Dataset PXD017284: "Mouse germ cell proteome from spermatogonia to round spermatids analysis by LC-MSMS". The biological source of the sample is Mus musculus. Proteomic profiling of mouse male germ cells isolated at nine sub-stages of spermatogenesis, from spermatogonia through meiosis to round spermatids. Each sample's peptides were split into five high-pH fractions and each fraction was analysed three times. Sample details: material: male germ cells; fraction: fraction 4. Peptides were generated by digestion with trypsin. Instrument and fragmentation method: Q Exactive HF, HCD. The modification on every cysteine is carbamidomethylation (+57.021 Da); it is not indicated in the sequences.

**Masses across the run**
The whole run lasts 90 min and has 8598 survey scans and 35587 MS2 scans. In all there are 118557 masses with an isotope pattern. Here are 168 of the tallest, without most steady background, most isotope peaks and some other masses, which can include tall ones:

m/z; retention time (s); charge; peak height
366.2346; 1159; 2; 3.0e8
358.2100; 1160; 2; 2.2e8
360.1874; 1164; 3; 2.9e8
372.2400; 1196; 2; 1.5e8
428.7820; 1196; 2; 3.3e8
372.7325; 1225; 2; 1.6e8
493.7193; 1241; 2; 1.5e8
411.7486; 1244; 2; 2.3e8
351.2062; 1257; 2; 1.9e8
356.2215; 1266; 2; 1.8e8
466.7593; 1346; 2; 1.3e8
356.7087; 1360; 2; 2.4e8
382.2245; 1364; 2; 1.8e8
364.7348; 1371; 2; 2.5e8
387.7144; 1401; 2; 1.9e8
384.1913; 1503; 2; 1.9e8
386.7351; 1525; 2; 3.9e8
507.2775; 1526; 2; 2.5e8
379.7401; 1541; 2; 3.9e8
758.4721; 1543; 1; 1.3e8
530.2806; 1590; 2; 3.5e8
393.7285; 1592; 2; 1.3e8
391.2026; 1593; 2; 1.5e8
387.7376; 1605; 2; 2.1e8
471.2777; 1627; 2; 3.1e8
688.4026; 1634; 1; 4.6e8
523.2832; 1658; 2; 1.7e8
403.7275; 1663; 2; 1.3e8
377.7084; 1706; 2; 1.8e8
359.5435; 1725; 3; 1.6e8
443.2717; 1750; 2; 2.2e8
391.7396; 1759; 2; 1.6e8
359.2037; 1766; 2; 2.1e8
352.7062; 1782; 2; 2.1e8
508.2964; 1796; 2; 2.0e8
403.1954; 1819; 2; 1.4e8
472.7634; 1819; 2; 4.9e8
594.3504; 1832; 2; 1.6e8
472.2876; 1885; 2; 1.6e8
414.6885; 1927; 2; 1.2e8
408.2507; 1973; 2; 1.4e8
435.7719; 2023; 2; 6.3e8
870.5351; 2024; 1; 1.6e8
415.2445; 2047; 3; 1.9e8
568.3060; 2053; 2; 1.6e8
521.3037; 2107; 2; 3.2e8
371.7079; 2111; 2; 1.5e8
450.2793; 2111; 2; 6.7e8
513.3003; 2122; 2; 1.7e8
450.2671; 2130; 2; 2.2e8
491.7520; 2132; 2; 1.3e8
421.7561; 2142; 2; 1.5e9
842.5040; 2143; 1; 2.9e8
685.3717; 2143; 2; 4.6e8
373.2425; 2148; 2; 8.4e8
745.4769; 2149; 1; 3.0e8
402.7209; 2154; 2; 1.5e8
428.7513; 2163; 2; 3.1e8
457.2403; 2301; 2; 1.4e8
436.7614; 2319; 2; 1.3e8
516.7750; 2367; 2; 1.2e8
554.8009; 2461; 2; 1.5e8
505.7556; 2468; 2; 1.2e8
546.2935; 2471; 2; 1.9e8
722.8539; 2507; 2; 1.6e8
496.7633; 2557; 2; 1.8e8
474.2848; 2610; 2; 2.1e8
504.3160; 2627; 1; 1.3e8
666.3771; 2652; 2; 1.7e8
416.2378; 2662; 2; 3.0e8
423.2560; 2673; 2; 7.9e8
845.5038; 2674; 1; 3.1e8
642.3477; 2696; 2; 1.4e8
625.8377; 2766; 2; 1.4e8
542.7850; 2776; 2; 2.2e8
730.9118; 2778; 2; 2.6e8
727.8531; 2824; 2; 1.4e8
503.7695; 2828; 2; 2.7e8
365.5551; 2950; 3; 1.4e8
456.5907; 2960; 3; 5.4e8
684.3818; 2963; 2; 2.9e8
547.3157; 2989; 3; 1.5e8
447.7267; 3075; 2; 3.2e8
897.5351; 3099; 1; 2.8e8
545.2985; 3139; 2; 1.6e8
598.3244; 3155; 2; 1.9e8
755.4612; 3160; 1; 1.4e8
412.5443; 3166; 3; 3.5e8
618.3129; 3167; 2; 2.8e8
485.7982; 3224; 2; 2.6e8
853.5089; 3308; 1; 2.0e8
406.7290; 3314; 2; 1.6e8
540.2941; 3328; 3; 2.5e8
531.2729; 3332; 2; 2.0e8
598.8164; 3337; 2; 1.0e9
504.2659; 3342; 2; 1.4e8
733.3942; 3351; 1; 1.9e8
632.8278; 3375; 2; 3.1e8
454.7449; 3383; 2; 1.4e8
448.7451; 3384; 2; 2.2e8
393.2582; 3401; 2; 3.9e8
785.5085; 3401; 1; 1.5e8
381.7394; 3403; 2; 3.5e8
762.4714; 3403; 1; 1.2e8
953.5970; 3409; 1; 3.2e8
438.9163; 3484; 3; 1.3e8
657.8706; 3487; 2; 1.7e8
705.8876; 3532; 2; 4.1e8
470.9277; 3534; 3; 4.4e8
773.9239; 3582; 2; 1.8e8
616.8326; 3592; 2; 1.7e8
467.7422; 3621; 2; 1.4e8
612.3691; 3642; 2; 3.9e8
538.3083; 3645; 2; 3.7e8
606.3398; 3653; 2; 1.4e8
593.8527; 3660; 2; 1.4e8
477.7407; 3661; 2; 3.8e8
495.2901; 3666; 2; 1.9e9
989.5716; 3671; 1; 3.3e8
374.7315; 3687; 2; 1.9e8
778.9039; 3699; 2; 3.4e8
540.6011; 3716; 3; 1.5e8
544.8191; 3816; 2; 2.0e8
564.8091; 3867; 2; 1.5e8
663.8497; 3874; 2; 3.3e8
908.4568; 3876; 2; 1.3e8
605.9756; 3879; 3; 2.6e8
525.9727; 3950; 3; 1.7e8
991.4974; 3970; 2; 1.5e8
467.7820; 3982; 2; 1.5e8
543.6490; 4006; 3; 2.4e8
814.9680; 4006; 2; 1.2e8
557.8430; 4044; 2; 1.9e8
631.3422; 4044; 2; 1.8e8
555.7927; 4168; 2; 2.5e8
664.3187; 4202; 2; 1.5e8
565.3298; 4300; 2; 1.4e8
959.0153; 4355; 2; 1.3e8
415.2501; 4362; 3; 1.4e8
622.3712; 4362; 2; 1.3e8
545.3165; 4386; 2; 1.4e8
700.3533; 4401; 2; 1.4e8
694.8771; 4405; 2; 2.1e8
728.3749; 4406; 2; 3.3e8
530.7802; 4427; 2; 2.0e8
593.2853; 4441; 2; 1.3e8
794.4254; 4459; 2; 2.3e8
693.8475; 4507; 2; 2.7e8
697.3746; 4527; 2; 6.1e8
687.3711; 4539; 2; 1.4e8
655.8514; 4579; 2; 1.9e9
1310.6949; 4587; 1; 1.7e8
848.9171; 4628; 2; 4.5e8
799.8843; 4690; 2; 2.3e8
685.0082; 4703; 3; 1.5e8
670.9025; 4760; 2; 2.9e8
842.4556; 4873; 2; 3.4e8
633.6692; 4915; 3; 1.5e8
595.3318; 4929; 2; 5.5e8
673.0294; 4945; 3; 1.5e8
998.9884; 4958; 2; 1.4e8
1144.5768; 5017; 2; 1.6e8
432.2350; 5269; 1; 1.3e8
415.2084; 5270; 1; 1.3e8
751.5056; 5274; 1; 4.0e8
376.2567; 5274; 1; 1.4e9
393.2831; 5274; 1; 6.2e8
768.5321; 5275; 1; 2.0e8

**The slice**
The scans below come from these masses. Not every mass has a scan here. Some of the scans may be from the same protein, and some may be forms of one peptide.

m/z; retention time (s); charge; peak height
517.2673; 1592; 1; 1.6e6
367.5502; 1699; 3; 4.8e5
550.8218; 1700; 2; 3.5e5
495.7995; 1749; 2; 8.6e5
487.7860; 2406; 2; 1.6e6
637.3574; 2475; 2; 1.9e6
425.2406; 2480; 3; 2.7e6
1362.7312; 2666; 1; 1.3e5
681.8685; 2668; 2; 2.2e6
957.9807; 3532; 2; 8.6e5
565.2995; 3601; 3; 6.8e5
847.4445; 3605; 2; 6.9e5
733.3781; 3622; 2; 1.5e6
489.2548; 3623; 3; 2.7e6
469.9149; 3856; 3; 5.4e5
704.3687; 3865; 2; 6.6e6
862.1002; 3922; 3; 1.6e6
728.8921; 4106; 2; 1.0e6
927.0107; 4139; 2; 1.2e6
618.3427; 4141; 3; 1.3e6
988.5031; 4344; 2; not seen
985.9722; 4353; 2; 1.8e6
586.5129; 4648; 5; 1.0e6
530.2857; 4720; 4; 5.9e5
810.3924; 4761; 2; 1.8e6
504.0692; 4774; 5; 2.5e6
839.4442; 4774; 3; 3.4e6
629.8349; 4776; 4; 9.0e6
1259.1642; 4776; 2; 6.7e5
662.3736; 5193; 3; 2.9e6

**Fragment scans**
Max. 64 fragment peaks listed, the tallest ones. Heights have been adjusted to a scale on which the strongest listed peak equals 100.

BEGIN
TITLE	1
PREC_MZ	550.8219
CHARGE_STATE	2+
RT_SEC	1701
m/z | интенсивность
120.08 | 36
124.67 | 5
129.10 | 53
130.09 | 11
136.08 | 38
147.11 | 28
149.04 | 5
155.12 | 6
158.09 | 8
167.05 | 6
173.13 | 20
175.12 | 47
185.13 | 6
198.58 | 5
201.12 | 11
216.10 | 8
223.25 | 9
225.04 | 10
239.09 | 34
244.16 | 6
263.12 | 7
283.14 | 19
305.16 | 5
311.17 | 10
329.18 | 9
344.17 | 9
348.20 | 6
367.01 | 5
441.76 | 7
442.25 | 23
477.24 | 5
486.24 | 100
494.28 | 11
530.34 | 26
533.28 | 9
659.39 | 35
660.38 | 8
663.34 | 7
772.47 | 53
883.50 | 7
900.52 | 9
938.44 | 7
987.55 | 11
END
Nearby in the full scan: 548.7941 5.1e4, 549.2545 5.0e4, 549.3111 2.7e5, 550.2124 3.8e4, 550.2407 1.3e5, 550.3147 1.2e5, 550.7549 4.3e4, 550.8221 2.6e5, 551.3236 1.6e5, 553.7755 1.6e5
Peptide: LSQLENLRK
Certainty: confident
Annotation: y(1) at 147.11 | y(4) at 530.34 | y(5) at 659.39 | y(6) at 772.47 | y(7) at 900.52 | y(8) at 987.55 | y(8)^2 at 494.28 | b(2) at 201.12 | b(3) at 329.18 | y(1)-18 at 129.10 | y(1)-17 at 130.09 | y(7)-17 at 883.50 | y(7)-18^2 at 441.76 | y(7)-17^2 at 442.25 | b(3)-18 at 311.17 | a(2) at 173.13

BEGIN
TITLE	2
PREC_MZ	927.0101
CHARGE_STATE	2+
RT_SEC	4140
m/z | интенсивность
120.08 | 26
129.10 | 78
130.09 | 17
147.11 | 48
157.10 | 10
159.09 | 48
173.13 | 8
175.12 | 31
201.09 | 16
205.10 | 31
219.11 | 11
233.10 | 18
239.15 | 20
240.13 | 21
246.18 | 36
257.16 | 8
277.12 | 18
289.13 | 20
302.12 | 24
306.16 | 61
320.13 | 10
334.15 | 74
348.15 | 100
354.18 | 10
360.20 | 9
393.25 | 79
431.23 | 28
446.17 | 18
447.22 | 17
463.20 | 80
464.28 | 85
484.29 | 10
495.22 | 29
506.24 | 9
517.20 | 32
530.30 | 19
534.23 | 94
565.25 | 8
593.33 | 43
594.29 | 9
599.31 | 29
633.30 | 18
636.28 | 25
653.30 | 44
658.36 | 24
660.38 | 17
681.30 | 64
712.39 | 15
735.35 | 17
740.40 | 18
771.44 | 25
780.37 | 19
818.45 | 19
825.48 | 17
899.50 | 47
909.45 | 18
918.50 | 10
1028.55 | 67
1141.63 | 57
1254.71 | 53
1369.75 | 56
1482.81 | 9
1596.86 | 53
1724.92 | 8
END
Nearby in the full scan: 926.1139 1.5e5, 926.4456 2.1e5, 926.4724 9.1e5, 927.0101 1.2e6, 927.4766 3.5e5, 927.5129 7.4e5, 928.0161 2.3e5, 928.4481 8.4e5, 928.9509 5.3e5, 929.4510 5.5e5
Peptide: KQNLDLLEQLQVANAR
Certainty: confident
Annotation: y(1) at 175.12 | y(3) at 360.20 | y(4) at 431.23 | y(5) at 530.30 | y(6) at 658.36 | y(7) at 771.44 | y(8) at 899.50 | y(9) at 1028.55 | y(10) at 1141.63 | y(11) at 1254.71 | y(12) at 1369.75 | y(13) at 1482.81 | y(14) at 1596.86 | y(15) at 1724.92 | b(2) at 257.16 | b(4) at 484.29 | b(5) at 599.31 | b(6) at 712.39 | b(7) at 825.48 | b(2)-18 at 239.15 | b(2)-17 at 240.13 | b(3)-17 at 354.18 | precursor-17^2 at 918.50

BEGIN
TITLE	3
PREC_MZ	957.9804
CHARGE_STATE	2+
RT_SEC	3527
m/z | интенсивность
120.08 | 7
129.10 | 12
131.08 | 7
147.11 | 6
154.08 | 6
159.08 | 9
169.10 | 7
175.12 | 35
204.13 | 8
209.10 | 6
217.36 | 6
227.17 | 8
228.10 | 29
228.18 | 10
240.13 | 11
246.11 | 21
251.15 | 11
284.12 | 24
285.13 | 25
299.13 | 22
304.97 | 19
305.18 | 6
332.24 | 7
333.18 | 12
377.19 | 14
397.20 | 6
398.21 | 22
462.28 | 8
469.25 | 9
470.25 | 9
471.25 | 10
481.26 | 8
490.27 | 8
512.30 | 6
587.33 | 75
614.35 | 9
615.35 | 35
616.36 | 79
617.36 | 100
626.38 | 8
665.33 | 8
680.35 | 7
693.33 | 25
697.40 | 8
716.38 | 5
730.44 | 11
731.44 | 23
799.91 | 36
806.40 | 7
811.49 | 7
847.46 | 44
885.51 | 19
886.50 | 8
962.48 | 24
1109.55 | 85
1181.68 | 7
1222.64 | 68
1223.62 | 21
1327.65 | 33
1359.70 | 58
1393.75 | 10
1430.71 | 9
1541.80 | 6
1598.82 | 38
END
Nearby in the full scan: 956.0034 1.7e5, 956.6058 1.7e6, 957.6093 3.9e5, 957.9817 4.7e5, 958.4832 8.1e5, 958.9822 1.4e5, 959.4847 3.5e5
Peptide: SASAPAAHLFDSSQLVSAR
Certainty: confident
Annotation: y(1) at 175.12 | y(3) at 333.18 | y(8) at 847.46 | y(9) at 962.48 | y(10) at 1109.55 | y(11) at 1222.64 | y(12) at 1359.70 | y(12)^2 at 680.35 | y(13) at 1430.71 | y(15) at 1598.82 | y(15)^2 at 799.91 | b(2) at 159.08 | b(3) at 246.11 | b(8) at 693.33 | b(9) at 806.40 | b(3)-18 at 228.10 | b(4)-18 at 299.13 | a(2) at 131.08 | a(8) at 665.33 | AP internal at 169.10 | AH internal at 209.10 | APA internal at 240.13 | HL internal at 251.15 | PAAH internal at 377.19 | PAAHL internal at 490.27 | Imm-F at 120.08

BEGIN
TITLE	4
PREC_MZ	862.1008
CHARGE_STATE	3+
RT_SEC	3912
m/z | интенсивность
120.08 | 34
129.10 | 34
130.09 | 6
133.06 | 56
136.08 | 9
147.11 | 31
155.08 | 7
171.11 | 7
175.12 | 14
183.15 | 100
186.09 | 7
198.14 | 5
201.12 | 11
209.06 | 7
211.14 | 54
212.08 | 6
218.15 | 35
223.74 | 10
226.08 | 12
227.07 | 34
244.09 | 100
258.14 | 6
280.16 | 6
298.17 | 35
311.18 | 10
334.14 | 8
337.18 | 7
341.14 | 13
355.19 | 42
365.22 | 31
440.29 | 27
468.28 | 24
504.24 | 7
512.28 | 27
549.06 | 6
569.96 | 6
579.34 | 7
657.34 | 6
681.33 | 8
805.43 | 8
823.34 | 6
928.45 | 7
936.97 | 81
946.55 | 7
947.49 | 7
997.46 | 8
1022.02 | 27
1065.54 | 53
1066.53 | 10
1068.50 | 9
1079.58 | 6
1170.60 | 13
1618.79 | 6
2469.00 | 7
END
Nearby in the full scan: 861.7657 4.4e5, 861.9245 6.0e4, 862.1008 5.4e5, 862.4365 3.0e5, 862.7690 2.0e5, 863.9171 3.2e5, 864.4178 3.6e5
Peptide: DQPLSGIPGRPAPGTAAANANDFFAK at M+1
Certainty: probable
Annotation: y(1) at 147.11 | y(2) at 218.15 | y(3) at 365.22 | y(4) at 512.28 | y(9) at 997.46 | y(10) at 1068.50 | y(19)^2 at 936.97 | y(21)^2 at 1022.02 | y(22)^2 at 1065.54 | y(24)^2 at 1170.60 | b(2) at 244.09 | b(3) at 341.14 | y(1)-18 at 129.10 | y(1)-17 at 130.09 | y(2)-17 at 201.12 | y(19)-17^2 at 928.45 | b(2)-18 at 226.08 | b(2)-17 at 227.07 | PG internal at 155.08 | GI internal at 171.11 | PL-28 internal at 183.15 | AN internal at 186.09 | PL internal at 211.14 | LSG internal at 258.14 | PLS-18 internal at 280.16 | PLS internal at 298.17 | PGR internal at 311.18 | PLSG internal at 355.19 | PLSGI internal at 468.28 | Imm-F at 120.08

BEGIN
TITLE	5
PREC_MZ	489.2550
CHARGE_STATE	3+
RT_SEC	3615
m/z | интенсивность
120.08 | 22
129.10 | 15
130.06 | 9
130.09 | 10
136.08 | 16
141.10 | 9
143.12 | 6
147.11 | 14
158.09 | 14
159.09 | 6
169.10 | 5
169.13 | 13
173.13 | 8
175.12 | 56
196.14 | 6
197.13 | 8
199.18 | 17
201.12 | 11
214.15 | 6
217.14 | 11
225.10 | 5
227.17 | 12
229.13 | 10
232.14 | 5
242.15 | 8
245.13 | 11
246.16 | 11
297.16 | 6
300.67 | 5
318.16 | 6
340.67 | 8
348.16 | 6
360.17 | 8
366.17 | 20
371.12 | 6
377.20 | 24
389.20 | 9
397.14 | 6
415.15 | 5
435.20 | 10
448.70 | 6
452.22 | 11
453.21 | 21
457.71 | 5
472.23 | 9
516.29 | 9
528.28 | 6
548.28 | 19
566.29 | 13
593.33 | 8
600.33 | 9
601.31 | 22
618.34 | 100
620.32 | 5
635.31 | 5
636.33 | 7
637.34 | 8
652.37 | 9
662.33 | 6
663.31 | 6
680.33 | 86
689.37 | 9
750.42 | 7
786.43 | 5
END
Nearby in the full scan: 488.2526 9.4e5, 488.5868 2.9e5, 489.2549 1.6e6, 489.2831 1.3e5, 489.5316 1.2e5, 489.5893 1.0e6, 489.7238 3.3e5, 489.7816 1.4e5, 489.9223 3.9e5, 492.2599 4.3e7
Peptide: DIHSINPAQLMAR
Certainty: confident
Annotation: y(1) at 175.12 | y(2) at 246.16 | y(3) at 377.20 | y(5) at 618.34 | y(6) at 689.37 | y(7) at 786.43 | b(3) at 366.17 | b(4) at 453.21 | b(5) at 566.29 | b(6) at 680.33 | b(6)^2 at 340.67 | b(7)^2 at 389.20 | y(1)-17 at 158.09 | y(2)-17 at 229.13 | y(3)-17 at 360.17 | y(5)-17 at 601.31 | b(3)-18 at 348.16 | b(4)-18 at 435.20 | b(5)-18 at 548.28 | b(6)-18 at 662.33 | b(6)-17 at 663.31 | a(2) at 201.12 | PA-28 internal at 141.10 | PA internal at 169.10 | QL-28 internal at 214.15 | LM-28 internal at 217.14 | HS internal at 225.10 | QL internal at 242.15 | LM internal at 245.13 | PAQ internal at 297.16

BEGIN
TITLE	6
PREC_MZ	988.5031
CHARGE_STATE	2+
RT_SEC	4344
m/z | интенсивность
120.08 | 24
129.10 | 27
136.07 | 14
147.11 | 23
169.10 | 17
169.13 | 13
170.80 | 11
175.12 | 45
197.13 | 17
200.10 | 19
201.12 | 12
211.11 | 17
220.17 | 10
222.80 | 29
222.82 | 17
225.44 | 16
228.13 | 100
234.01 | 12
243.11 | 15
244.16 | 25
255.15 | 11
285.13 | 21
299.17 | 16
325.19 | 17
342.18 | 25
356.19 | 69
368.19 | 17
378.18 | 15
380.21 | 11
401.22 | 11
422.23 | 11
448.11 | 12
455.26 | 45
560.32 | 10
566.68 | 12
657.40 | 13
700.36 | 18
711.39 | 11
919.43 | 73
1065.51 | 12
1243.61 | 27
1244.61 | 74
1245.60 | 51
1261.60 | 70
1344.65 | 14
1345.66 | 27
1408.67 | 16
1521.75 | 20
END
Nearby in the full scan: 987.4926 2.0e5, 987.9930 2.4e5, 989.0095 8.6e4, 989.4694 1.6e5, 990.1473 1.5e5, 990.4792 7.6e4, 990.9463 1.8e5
Peptide: LNQVIFPVSYN[Deamidated]DKFYK
Certainty: probable
Annotation: y(1) at 147.11 | y(5) at 700.36 | y(10) at 1261.60 | y(11) at 1408.67 | y(12) at 1521.75 | b(2) at 228.13 | b(3) at 356.19 | b(4) at 455.26 | y(1)-18 at 129.10 | b(2)-17 at 211.11 | Imm-F at 120.08 | Imm-Y at 136.07

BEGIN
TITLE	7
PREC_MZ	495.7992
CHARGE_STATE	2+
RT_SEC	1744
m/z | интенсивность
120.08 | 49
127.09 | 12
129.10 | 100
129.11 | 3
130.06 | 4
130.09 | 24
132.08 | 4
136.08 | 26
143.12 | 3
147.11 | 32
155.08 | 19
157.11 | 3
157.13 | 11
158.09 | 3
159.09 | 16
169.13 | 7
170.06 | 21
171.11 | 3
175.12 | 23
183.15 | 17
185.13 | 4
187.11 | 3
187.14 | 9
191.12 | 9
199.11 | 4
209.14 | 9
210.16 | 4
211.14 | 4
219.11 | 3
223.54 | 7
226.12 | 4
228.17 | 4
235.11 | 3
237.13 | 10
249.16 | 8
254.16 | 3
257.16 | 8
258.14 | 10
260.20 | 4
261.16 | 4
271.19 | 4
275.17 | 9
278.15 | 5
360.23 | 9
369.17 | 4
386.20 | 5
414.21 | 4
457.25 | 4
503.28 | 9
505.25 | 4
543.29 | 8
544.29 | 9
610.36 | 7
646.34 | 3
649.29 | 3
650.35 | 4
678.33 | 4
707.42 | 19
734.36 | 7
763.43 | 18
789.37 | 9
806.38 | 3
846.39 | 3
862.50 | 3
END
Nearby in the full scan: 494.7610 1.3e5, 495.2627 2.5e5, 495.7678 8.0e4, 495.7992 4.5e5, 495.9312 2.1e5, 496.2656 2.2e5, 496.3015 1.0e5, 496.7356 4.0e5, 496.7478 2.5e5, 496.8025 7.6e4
Peptide: KVLFVEQK
Certainty: confident
Annotation: y(1) at 147.11 | y(2) at 275.17 | y(4) at 503.28 | y(5) at 650.35 | y(6) at 763.43 | y(7) at 862.50 | b(2) at 228.17 | y(1)-18 at 129.10 | y(1)-17 at 130.09 | y(2)-18 at 257.16 | y(2)-17 at 258.14 | y(3)-18 at 386.20 | b(2)-18 at 210.16 | b(2)-17 at 211.14 | VLF internal at 360.23 | Imm-F at 120.08

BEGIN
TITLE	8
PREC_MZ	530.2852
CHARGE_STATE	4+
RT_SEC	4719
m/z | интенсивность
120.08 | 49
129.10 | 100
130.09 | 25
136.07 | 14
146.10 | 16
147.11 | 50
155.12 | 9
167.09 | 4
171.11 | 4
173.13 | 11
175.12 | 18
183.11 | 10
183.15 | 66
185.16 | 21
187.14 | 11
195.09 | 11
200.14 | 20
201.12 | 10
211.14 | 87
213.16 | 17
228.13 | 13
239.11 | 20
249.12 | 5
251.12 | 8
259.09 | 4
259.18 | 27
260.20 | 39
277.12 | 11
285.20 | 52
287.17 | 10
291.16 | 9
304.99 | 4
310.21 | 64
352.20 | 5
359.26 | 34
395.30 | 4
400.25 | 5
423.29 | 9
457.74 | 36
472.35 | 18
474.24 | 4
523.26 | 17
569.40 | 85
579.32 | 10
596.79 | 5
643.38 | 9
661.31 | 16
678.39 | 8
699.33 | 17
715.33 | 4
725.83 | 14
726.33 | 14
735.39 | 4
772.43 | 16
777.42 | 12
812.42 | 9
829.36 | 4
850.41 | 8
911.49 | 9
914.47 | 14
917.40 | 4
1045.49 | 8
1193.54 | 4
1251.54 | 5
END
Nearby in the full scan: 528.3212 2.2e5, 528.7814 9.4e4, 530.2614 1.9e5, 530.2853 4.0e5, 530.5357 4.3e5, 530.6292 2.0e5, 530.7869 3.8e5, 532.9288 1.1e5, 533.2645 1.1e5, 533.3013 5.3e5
Peptide: KASITFEHMFEEVPIVIK
Certainty: confident
Annotation: y(1) at 147.11 | y(2) at 260.20 | y(3) at 359.26 | y(4) at 472.35 | y(5) at 569.40 | y(5)^2 at 285.20 | b(2) at 200.14 | b(3) at 287.17 | b(4) at 400.25 | b(7) at 777.42 | b(8) at 914.47 | b(8)^2 at 457.74 | b(9) at 1045.49 | b(9)^2 at 523.26 | b(10)^2 at 596.79 | b(11)^2 at 661.31 | b(12)^2 at 725.83 | y(1)-18 at 129.10 | y(1)-17 at 130.09 | b(2)-17 at 183.11 | a(3) at 259.18 | SI-28 internal at 173.13 | PI-28 internal at 183.15 | IV-28 internal at 185.16 | SI internal at 201.12 | PI internal at 211.14 | IV internal at 213.16 | TF internal at 249.12 | EE internal at 259.09 | FE internal at 277.12 | VPI internal at 310.21 | PIVI internal at 423.29 | Imm-F at 120.08 | b(12)^2 isotope at 726.33

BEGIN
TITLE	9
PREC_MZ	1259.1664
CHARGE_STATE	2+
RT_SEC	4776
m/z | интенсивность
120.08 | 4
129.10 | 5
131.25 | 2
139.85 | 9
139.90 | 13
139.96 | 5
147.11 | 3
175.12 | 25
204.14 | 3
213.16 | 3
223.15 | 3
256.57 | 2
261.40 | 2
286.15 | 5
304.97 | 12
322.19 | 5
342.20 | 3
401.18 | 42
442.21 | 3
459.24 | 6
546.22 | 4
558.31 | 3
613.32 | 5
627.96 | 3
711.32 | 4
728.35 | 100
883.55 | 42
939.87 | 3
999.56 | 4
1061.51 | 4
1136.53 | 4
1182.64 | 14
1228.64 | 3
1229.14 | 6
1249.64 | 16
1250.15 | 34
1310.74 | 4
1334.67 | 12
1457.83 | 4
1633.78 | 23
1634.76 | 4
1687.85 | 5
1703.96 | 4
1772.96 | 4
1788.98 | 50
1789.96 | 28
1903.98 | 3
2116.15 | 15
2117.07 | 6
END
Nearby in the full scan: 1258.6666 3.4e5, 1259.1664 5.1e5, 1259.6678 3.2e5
Peptide: REDIVDTMVFKPSDVLLVHFR at M+1
Certainty: confident
Annotation: y(1) at 175.12 | y(2) at 322.19 | y(3) at 459.24 | y(4) at 558.31 | y(7) at 883.55 | y(10) at 1182.64 | y(11) at 1310.74 | y(12) at 1457.83 | y(15) at 1788.98 | y(16) at 1903.98 | y(18) at 2116.15 | b(2) at 286.15 | b(3) at 401.18 | b(5) at 613.32 | b(6) at 728.35 | b(11) at 1334.67 | b(14) at 1633.78 | y(3)-17 at 442.21 | b(6)-17 at 711.32 | precursor-18^2 at 1249.64 | precursor-17^2 at 1250.15 | IV internal at 213.16 | Imm-F at 120.08

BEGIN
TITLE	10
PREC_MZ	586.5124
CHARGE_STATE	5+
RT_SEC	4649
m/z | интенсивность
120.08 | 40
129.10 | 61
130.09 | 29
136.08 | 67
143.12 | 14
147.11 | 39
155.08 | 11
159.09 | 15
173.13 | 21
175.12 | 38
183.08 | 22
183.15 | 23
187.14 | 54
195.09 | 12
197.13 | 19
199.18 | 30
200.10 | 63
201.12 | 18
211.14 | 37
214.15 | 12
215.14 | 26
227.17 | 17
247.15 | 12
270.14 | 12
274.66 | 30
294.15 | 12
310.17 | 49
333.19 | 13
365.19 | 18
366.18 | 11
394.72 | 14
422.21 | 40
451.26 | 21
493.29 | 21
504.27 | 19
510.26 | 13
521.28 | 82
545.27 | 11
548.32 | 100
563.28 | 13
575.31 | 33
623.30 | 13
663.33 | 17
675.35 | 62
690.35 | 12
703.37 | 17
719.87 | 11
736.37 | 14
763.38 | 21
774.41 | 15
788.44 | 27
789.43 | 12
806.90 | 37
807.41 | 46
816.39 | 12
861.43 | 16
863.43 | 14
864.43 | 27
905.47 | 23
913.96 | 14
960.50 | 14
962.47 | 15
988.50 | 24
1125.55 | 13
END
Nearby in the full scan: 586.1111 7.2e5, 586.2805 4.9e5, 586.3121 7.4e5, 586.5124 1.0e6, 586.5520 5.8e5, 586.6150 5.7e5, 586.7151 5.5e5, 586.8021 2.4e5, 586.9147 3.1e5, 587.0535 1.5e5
Peptide: NIHGVPGIAQLTLSSLAEHHEVLAEYK at M+2
Certainty: confident
Annotation: y(1) at 147.11 | y(2) at 310.17 | y(4) at 510.26 | y(8) at 988.50 | y(9) at 1125.55 | y(9)^2 at 563.28 | y(11)^2 at 663.33 | y(12)^2 at 719.87 | y(13)^2 at 763.38 | y(14)^2 at 806.90 | y(15)^2 at 863.43 | y(16)^2 at 913.96 | b(3) at 365.19 | b(4) at 422.21 | b(5) at 521.28 | b(7) at 675.35 | b(8) at 788.44 | b(8)^2 at 394.72 | y(1)-18 at 129.10 | y(1)-17 at 130.09 | a(5) at 493.29 | HGV internal at 294.15 | Imm-Y at 136.08

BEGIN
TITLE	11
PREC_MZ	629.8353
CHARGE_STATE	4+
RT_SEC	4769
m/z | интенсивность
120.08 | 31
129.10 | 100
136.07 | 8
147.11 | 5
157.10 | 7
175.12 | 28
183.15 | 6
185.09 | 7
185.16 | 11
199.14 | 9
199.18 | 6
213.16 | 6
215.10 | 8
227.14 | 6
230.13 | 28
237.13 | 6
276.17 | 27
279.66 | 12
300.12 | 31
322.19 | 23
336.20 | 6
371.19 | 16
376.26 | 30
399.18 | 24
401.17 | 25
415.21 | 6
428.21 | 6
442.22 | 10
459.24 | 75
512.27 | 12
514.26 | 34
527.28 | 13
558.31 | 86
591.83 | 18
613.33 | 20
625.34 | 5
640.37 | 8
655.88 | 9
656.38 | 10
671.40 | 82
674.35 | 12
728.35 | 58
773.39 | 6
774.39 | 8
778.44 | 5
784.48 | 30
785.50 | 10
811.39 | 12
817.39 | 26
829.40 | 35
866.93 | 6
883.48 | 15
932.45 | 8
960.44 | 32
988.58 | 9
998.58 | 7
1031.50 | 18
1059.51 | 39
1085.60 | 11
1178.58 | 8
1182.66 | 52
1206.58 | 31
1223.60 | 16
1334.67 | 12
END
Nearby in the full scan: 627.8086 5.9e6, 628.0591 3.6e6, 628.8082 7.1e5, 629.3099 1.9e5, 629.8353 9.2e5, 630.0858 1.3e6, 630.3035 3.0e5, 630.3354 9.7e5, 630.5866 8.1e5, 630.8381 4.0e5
Peptide: REDIVDTMVFKPSDVLLVHFR
Certainty: confident
Annotation: y(1) at 175.12 | y(2) at 322.19 | y(3) at 459.24 | y(3)^2 at 230.13 | y(4) at 558.31 | y(4)^2 at 279.66 | y(5) at 671.40 | y(5)^2 at 336.20 | y(6) at 784.48 | y(8) at 998.58 | y(9) at 1085.60 | y(10) at 1182.66 | y(10)^2 at 591.83 | y(11)^2 at 655.88 | b(3) at 401.17 | b(4) at 514.26 | b(5) at 613.33 | b(6) at 728.35 | b(7) at 829.40 | b(7)^2 at 415.21 | b(8) at 960.44 | b(9) at 1059.51 | b(10) at 1206.58 | b(11) at 1334.67 | b(14)^2 at 817.39 | b(15)^2 at 866.93 | y(3)-17 at 442.22 | b(7)-18 at 811.39 | a(8) at 932.45 | a(10) at 1178.58 | PS-28 internal at 157.10 | PS internal at 185.09 | IV-28 internal at 185.16 | IV internal at 213.16 | VD internal at 215.10 | VH internal at 237.13 | FK internal at 276.17 | PSD internal at 300.12 | PSDV internal at 399.18 | KPSD internal at 428.21 | PSDVL internal at 512.27 | Imm-F at 120.08 | y(11)^2 isotope at 656.38

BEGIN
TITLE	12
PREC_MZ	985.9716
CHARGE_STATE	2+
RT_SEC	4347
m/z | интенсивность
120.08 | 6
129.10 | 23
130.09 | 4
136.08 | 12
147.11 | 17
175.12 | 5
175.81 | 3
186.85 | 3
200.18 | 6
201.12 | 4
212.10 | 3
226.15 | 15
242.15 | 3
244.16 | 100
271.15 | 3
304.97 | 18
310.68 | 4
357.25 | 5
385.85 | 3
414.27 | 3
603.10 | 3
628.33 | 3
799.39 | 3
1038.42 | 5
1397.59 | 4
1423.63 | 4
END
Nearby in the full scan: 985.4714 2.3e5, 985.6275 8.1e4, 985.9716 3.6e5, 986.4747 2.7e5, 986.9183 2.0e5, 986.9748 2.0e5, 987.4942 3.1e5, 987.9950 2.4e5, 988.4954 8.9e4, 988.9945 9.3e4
Peptide: none found

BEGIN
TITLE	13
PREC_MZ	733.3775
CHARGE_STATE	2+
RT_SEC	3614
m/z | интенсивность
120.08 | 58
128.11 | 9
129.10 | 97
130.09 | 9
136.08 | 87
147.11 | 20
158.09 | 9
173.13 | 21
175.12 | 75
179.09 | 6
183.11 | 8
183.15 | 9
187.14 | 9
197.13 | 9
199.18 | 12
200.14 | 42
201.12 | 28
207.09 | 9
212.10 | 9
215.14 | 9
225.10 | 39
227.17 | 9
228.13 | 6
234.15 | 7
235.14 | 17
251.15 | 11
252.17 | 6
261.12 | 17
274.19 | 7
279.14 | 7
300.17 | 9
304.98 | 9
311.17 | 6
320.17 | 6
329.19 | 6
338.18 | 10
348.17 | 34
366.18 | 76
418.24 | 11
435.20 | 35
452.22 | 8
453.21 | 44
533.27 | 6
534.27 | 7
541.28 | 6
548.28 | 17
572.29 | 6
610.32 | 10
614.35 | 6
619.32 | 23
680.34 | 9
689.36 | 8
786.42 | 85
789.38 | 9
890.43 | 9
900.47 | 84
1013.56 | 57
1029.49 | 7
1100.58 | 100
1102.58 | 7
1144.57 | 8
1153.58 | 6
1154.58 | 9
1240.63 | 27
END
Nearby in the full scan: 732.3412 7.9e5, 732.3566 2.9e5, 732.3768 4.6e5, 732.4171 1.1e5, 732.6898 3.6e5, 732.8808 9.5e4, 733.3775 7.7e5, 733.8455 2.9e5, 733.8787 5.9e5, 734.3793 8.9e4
The same neutral mass as scan 5, at another charge and at about the same time. The peaks in common include scan 5's b(3), b(4), b(6), y(1), y(6) and y(7).
Peptide: DIHSINPAQLMAR
Certainty: confident
Annotation: y(1) at 175.12 | y(6) at 689.36 | y(7) at 786.42 | y(8) at 900.47 | y(9) at 1013.56 | y(10) at 1100.58 | y(11)^2 at 619.32 | b(3) at 366.18 | b(4) at 453.21 | b(6) at 680.34 | y(1)-17 at 158.09 | y(11)-18^2 at 610.32 | b(3)-18 at 348.17 | b(4)-18 at 435.20 | b(5)-18 at 548.28 | a(2) at 201.12 | a(3) at 338.18 | IN-28 internal at 200.14 | HS-18 internal at 207.09 | HS internal at 225.10 | IN internal at 228.13 | IH internal at 251.15 | HSIN internal at 452.22 | PAQLM internal at 541.28

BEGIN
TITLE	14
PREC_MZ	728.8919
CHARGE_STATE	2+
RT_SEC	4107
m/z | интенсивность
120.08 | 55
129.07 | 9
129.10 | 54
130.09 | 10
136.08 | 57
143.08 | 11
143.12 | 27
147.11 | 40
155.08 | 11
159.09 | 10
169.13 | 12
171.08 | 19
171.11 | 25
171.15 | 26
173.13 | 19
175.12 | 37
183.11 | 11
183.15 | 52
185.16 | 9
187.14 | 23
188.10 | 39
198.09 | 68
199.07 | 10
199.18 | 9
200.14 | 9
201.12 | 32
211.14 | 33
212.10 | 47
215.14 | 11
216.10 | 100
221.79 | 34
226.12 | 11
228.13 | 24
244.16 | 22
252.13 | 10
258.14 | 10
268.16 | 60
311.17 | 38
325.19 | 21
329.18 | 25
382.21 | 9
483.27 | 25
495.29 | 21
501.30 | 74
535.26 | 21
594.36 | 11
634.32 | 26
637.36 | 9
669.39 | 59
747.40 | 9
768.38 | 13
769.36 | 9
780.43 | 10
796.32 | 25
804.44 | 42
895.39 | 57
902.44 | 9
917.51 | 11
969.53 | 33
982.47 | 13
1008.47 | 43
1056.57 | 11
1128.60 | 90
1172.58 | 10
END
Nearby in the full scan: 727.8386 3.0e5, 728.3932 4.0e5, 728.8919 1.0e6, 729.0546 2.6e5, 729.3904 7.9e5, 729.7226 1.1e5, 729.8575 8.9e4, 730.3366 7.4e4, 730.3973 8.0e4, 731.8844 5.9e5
Peptide: NTLPNLGLVQMEK
Certainty: confident
Annotation: y(1) at 147.11 | y(4) at 535.26 | y(5) at 634.32 | y(6) at 747.40 | y(7) at 804.44 | y(8) at 917.51 | y(10) at 1128.60 | b(2) at 216.10 | b(3) at 329.18 | y(1)-18 at 129.10 | y(1)-17 at 130.09 | y(2)-18 at 258.14 | b(2)-18 at 198.09 | b(2)-17 at 199.07 | b(3)-18 at 311.17 | a(2) at 188.10 | LPN internal at 325.19 | PNLG internal at 382.21 | PNLGL internal at 495.29 | PNLGLV internal at 594.36

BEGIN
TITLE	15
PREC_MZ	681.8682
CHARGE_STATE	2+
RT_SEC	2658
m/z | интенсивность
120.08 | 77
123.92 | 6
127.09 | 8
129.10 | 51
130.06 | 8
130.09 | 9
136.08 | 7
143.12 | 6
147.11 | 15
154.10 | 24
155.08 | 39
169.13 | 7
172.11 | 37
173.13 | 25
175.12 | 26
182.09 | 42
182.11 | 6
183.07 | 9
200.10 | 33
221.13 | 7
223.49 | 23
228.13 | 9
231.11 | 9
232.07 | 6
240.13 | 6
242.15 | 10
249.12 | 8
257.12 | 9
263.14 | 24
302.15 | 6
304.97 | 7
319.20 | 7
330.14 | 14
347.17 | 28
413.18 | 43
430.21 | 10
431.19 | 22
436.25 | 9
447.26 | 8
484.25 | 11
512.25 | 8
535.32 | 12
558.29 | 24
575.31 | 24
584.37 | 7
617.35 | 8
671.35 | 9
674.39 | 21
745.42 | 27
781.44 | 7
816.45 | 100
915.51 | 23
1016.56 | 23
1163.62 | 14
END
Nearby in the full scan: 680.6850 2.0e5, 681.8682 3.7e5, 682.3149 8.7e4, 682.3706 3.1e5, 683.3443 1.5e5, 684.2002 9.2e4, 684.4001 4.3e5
Peptide: QAFTVAAVQQTAK
Certainty: confident
Annotation: y(1) at 147.11 | y(3) at 319.20 | y(4) at 447.26 | y(5) at 575.31 | y(6) at 674.39 | y(7) at 745.42 | y(8) at 816.45 | y(9) at 915.51 | y(10) at 1016.56 | b(2) at 200.10 | b(3) at 347.17 | y(1)-18 at 129.10 | y(1)-17 at 130.09 | y(5)-17 at 558.29 | b(2)-18 at 182.09 | b(2)-17 at 183.07 | b(3)-17 at 330.14 | b(4)-18 at 430.21 | b(4)-17 at 431.19 | b(7)-18 at 671.35 | a(2) at 172.11 | FT-28 internal at 221.13 | VQ internal at 228.13 | FT-18 internal at 231.11 | VAA internal at 242.15 | FT internal at 249.12 | QQ internal at 257.12 | Imm-F at 120.08

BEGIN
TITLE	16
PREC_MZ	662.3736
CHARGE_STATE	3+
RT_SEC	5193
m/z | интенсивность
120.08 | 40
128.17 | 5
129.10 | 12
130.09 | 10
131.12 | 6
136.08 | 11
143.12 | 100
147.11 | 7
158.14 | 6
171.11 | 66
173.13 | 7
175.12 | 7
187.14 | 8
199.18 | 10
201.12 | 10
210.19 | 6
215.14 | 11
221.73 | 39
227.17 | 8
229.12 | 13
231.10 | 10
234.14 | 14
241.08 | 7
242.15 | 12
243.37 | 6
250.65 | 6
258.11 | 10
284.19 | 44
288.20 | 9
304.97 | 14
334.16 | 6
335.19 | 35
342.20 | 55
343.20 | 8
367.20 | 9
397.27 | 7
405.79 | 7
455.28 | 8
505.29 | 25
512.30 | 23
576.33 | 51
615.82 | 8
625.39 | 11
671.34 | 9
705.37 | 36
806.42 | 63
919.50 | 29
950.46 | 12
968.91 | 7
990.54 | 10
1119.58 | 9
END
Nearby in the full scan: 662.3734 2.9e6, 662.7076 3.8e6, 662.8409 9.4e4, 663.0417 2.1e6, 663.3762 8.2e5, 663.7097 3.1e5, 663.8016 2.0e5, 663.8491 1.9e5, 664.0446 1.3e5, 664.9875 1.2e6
Peptide: AVILDLLQEALTEAGLTSK
Certainty: confident
Annotation: y(1) at 147.11 | y(2) at 234.14 | y(3) at 335.19 | y(5) at 505.29 | y(6) at 576.33 | y(7) at 705.37 | y(8) at 806.42 | y(9) at 919.50 | y(10) at 990.54 | y(11) at 1119.58 | b(2) at 171.11 | b(3) at 284.19 | b(4) at 397.27 | b(5) at 512.30 | b(6) at 625.39 | y(1)-18 at 129.10 | y(1)-17 at 130.09 | y(12)-17^2 at 615.82 | a(2) at 143.12 | LT-28 internal at 187.14 | IL-28 internal at 199.18 | LD-28 internal at 201.12 | LT internal at 215.14 | IL internal at 227.17 | LD internal at 229.12 | TE internal at 231.10 | LQ internal at 242.15 | QE internal at 258.11 | ILD internal at 342.20 | ILDL internal at 455.28

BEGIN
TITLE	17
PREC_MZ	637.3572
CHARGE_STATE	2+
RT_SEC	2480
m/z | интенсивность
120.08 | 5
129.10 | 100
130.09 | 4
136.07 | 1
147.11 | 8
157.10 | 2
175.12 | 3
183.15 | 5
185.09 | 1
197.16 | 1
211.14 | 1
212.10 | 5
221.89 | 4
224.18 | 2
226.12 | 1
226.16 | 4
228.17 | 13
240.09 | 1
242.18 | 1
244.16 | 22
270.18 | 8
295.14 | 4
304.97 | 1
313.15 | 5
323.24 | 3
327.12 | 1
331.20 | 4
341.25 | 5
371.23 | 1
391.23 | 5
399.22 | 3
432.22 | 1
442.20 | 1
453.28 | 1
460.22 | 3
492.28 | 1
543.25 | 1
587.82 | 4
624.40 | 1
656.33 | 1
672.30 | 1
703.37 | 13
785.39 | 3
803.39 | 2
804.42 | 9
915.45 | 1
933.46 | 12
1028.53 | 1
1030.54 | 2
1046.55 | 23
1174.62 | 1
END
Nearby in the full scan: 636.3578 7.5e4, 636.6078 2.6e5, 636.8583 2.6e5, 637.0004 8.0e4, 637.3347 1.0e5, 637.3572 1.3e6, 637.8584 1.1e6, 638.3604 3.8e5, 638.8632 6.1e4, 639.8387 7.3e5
Peptide: VKLETPNTFPK
Certainty: confident
Annotation: y(1) at 147.11 | y(2) at 244.16 | y(3) at 391.23 | y(4) at 492.28 | y(6) at 703.37 | y(7) at 804.42 | y(8) at 933.46 | y(9) at 1046.55 | y(10)^2 at 587.82 | b(2) at 228.17 | b(3) at 341.25 | b(9) at 1030.54 | y(1)-18 at 129.10 | y(1)-17 at 130.09 | y(2)-18 at 226.16 | y(8)-18 at 915.45 | y(9)-18 at 1028.53 | b(2)-17 at 211.14 | b(3)-18 at 323.24 | PN internal at 212.10 | KL internal at 242.18 | TPN-18 internal at 295.14 | TPN internal at 313.15 | KLE internal at 371.23 | PNTF internal at 460.22 | Imm-F at 120.08

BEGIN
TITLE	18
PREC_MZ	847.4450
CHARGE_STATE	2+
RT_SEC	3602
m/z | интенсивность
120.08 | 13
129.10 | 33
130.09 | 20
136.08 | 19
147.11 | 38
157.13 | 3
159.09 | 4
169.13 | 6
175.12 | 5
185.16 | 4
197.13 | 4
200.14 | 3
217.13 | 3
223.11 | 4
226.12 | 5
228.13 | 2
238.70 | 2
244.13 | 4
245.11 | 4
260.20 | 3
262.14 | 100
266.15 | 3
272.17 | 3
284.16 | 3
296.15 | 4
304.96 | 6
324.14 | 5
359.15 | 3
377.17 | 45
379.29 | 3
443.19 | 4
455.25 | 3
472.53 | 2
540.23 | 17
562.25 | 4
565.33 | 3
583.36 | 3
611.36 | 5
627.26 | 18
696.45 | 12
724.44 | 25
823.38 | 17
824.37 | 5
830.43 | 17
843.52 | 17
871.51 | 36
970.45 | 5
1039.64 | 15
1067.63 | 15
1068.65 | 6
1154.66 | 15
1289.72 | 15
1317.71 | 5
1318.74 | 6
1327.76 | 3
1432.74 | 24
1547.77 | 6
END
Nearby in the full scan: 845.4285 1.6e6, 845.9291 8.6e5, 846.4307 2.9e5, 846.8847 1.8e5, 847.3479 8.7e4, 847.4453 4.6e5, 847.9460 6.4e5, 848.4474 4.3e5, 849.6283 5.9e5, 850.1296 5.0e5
Peptide: RLNQVIFPVSYN[Deamidated]DK
Certainty: confident
Annotation: y(1) at 147.11 | y(2) at 262.14 | y(3) at 377.17 | y(4) at 540.23 | y(5) at 627.26 | y(7) at 823.38 | y(8) at 970.45 | b(5) at 611.36 | b(6) at 724.44 | b(7) at 871.51 | b(9) at 1067.63 | b(10) at 1154.66 | b(11) at 1317.71 | b(12) at 1432.74 | b(13) at 1547.77 | y(1)-18 at 129.10 | y(1)-17 at 130.09 | y(2)-18 at 244.13 | y(2)-17 at 245.11 | y(3)-18 at 359.15 | a(5) at 583.36 | a(6) at 696.45 | a(7) at 843.52 | a(9) at 1039.64 | a(11) at 1289.72 | PV-28 internal at 169.13 | PV internal at 197.13 | LN-28 internal at 200.14 | LN internal at 228.13 | PVS-18 internal at 266.15 | PVS internal at 284.16 | PVSYN[Deamidated] internal at 562.25 | Imm-F at 120.08 | Imm-Y at 136.08

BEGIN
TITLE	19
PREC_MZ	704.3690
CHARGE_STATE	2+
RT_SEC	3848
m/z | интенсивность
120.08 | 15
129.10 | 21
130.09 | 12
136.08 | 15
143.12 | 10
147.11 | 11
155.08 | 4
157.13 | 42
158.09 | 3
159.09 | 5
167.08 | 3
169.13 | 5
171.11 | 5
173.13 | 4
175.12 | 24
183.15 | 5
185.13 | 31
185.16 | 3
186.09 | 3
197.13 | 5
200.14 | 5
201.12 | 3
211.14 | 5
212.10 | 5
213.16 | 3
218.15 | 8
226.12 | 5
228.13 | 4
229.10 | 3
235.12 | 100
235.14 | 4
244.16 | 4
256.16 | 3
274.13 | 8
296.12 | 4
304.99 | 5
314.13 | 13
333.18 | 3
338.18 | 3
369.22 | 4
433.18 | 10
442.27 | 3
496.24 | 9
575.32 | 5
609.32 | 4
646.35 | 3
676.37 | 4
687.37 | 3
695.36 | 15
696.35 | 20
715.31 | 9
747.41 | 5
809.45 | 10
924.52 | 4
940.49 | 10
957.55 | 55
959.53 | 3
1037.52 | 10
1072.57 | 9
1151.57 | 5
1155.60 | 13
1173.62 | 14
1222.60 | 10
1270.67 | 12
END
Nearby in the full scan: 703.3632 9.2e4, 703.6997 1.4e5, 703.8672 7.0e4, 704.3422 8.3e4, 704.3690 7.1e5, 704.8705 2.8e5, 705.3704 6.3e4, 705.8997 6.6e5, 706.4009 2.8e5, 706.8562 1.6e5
Peptide: HPTDPLASFPGLR
Certainty: confident
Annotation: y(1) at 175.12 | y(4) at 442.27 | y(6) at 676.37 | y(7) at 747.41 | y(9) at 957.55 | y(10) at 1072.57 | y(11) at 1173.62 | y(12) at 1270.67 | b(2) at 235.12 | y(1)-17 at 158.09 | y(11)-18 at 1155.60 | b(4)-18 at 433.18 | precursor-18^2 at 695.36 | GL-28 internal at 143.12 | PG internal at 155.08 | GL internal at 171.11 | PL-28 internal at 183.15 | PL internal at 211.14 | PTD-18 internal at 296.12 | PTD internal at 314.13 | Imm-F at 120.08
Probably mixed in: ALAGGPMISIYDAK [z=2] - y(1) at 147.11 | b(2) at 185.13 | y(2) at 218.15 | b(3) at 256.16 | y(3) at 333.18 | y(4) at 496.24 | y(5) at 609.32 | y(6) at 696.35 | y(9) at 1037.52 | y(11) at 1151.57 | y(12) at 1222.60

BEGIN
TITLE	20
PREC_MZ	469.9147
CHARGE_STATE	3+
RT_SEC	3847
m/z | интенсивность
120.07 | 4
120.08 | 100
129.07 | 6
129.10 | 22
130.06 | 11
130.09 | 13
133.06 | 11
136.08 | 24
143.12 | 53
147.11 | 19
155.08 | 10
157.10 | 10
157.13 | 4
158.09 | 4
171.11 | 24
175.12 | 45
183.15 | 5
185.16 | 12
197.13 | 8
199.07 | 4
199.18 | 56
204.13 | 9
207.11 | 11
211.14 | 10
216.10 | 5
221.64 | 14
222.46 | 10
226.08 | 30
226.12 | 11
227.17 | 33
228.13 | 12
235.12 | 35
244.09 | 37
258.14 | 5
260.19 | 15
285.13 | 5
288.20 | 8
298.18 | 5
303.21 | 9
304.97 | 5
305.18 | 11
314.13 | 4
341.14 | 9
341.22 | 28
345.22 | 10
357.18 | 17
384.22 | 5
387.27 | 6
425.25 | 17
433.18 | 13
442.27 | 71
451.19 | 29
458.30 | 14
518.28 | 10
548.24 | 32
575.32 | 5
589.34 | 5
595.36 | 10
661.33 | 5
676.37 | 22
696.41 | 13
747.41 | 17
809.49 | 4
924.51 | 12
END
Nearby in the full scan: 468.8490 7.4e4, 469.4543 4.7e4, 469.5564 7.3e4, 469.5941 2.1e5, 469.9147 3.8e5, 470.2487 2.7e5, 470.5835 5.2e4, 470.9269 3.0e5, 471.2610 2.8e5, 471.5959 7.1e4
Same neutral mass as scan 19, at another charge and at about the same time. Shared peaks include scan 19's b(2), y(1), y(4), y(6) and y(7).
Peptide: HPTDPLASFPGLR
Certainty: confident
Annotation: y(1) at 175.12 | y(2) at 288.20 | y(3) at 345.22 | y(4) at 442.27 | y(4)^2 at 221.64 | y(5) at 589.34 | y(6) at 676.37 | y(7) at 747.41 | b(2) at 235.12 | b(4) at 451.19 | b(5) at 548.24 | b(6) at 661.33 | y(1)-17 at 158.09 | y(4)-17 at 425.25 | b(4)-18 at 433.18 | PTD internal at 314.13 | Imm-F at 120.08
Probably mixed in: GLSPQDITHAVLR [z=3] - b(2) at 171.11 | b(3) at 258.14 | y(3) at 387.27 | y(4) at 458.30 | y(5) at 595.36 | y(6) at 696.41

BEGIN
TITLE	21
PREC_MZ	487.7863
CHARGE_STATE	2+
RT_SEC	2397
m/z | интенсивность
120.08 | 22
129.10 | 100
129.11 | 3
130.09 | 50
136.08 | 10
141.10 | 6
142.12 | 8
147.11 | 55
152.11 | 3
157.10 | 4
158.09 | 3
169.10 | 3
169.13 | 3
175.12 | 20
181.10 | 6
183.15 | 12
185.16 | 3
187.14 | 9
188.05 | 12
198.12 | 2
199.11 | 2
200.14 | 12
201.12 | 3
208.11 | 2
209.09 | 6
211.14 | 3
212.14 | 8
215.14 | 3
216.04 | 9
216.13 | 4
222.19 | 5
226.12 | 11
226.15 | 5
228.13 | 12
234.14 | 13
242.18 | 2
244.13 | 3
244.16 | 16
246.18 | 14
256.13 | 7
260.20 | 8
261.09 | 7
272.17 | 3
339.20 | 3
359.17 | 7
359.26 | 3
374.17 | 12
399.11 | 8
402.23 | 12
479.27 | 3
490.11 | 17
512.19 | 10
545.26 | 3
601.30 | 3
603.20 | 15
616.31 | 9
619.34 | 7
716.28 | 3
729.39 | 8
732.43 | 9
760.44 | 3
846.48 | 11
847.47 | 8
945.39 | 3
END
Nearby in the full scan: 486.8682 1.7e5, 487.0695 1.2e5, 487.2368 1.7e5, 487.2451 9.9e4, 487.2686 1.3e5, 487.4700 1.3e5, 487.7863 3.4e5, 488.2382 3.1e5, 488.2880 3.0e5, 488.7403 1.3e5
Peptide: KNLMEIVK
Certainty: confident
Annotation: y(1) at 147.11 | y(2) at 246.18 | y(3) at 359.26 | y(5) at 619.34 | y(6) at 732.43 | b(5) at 616.31 | b(6) at 729.39 | y(1)-18 at 129.10 | y(1)-17 at 130.09 | b(2)-17 at 226.12 | b(3)-17 at 339.20 | precursor-17^2 at 479.27 | NLM internal at 359.17 | LME internal at 374.17

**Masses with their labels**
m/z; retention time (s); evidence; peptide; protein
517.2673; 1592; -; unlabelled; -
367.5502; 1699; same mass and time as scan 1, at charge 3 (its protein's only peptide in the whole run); LSQLENLRK; Dmac2l (rests on one peptide)
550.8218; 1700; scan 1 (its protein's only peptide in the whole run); LSQLENLRK; Dmac2l (rests on one peptide)
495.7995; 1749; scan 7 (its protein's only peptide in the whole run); KVLFVEQK; Mrpl33 (rests on one peptide)
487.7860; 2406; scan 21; KNLMEIVK; Ap3d1
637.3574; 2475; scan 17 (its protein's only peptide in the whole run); VKLETPNTFPK; Nolc1 (rests on one peptide)
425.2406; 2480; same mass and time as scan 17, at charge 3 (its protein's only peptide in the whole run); VKLETPNTFPK; Nolc1 (rests on one peptide)
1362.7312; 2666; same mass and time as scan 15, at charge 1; QAFTVAAVQQTAK; Tbc1d1
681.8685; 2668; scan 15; QAFTVAAVQQTAK; Tbc1d1
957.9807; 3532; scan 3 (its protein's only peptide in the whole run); SASAPAAHLFDSSQLVSAR; Jmy (rests on one peptide)
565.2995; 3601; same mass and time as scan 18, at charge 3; RLNQVIFPVSYN[Deamidated]DK; Naa50
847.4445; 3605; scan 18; RLNQVIFPVSYN[Deamidated]DK; Naa50
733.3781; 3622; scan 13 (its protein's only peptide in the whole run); DIHSINPAQLMAR; Stard3nl (rests on one peptide)
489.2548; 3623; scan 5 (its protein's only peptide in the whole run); DIHSINPAQLMAR; Stard3nl (rests on one peptide)
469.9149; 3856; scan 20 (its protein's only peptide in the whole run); HPTDPLASFPGLR; Themis2 (rests on one peptide)
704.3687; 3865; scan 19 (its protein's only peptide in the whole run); HPTDPLASFPGLR; Themis2 (rests on one peptide)
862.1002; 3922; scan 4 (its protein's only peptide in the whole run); DQPLSGIPGRPAPGTAAANANDFFAK at M+1; Cdkn1c (rests on one peptide)
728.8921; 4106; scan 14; NTLPNLGLVQMEK; Tbc1d1
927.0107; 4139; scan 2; KQNLDLLEQLQVANAR; Tbc1d1
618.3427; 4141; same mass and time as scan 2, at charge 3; KQNLDLLEQLQVANAR; Tbc1d1
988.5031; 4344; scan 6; LNQVIFPVSYN[Deamidated]DKFYK; Naa50
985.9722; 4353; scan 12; unlabelled; -
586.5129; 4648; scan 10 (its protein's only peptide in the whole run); NIHGVPGIAQLTLSSLAEHHEVLAEYK at M+2; Qtrt2 (rests on one peptide)
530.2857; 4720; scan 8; KASITFEHMFEEVPIVIK; Eif3h
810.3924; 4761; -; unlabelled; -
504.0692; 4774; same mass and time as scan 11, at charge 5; REDIVDTMVFKPSDVLLVHFR; Atxn2l
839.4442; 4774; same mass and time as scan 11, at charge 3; REDIVDTMVFKPSDVLLVHFR; Atxn2l
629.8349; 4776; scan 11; REDIVDTMVFKPSDVLLVHFR; Atxn2l
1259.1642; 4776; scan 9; REDIVDTMVFKPSDVLLVHFR at M+1; Atxn2l
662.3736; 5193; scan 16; AVILDLLQEALTEAGLTSK; a variant or close relative of Osgep

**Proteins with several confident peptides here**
- Scans 2, 14 and 15: 3 peptides of TBC1 domain family member 1 (Tbc1d1, Q60949). These scans cover residues 363-375, 1115-1127 and 1179-1194 of its 1255 residues.
- Scans 6 and 18: 2 peptides of N-alpha-acetyltransferase 50 (Naa50, Q6PGB6). These scans cover residues 21-37 of its 169 residues.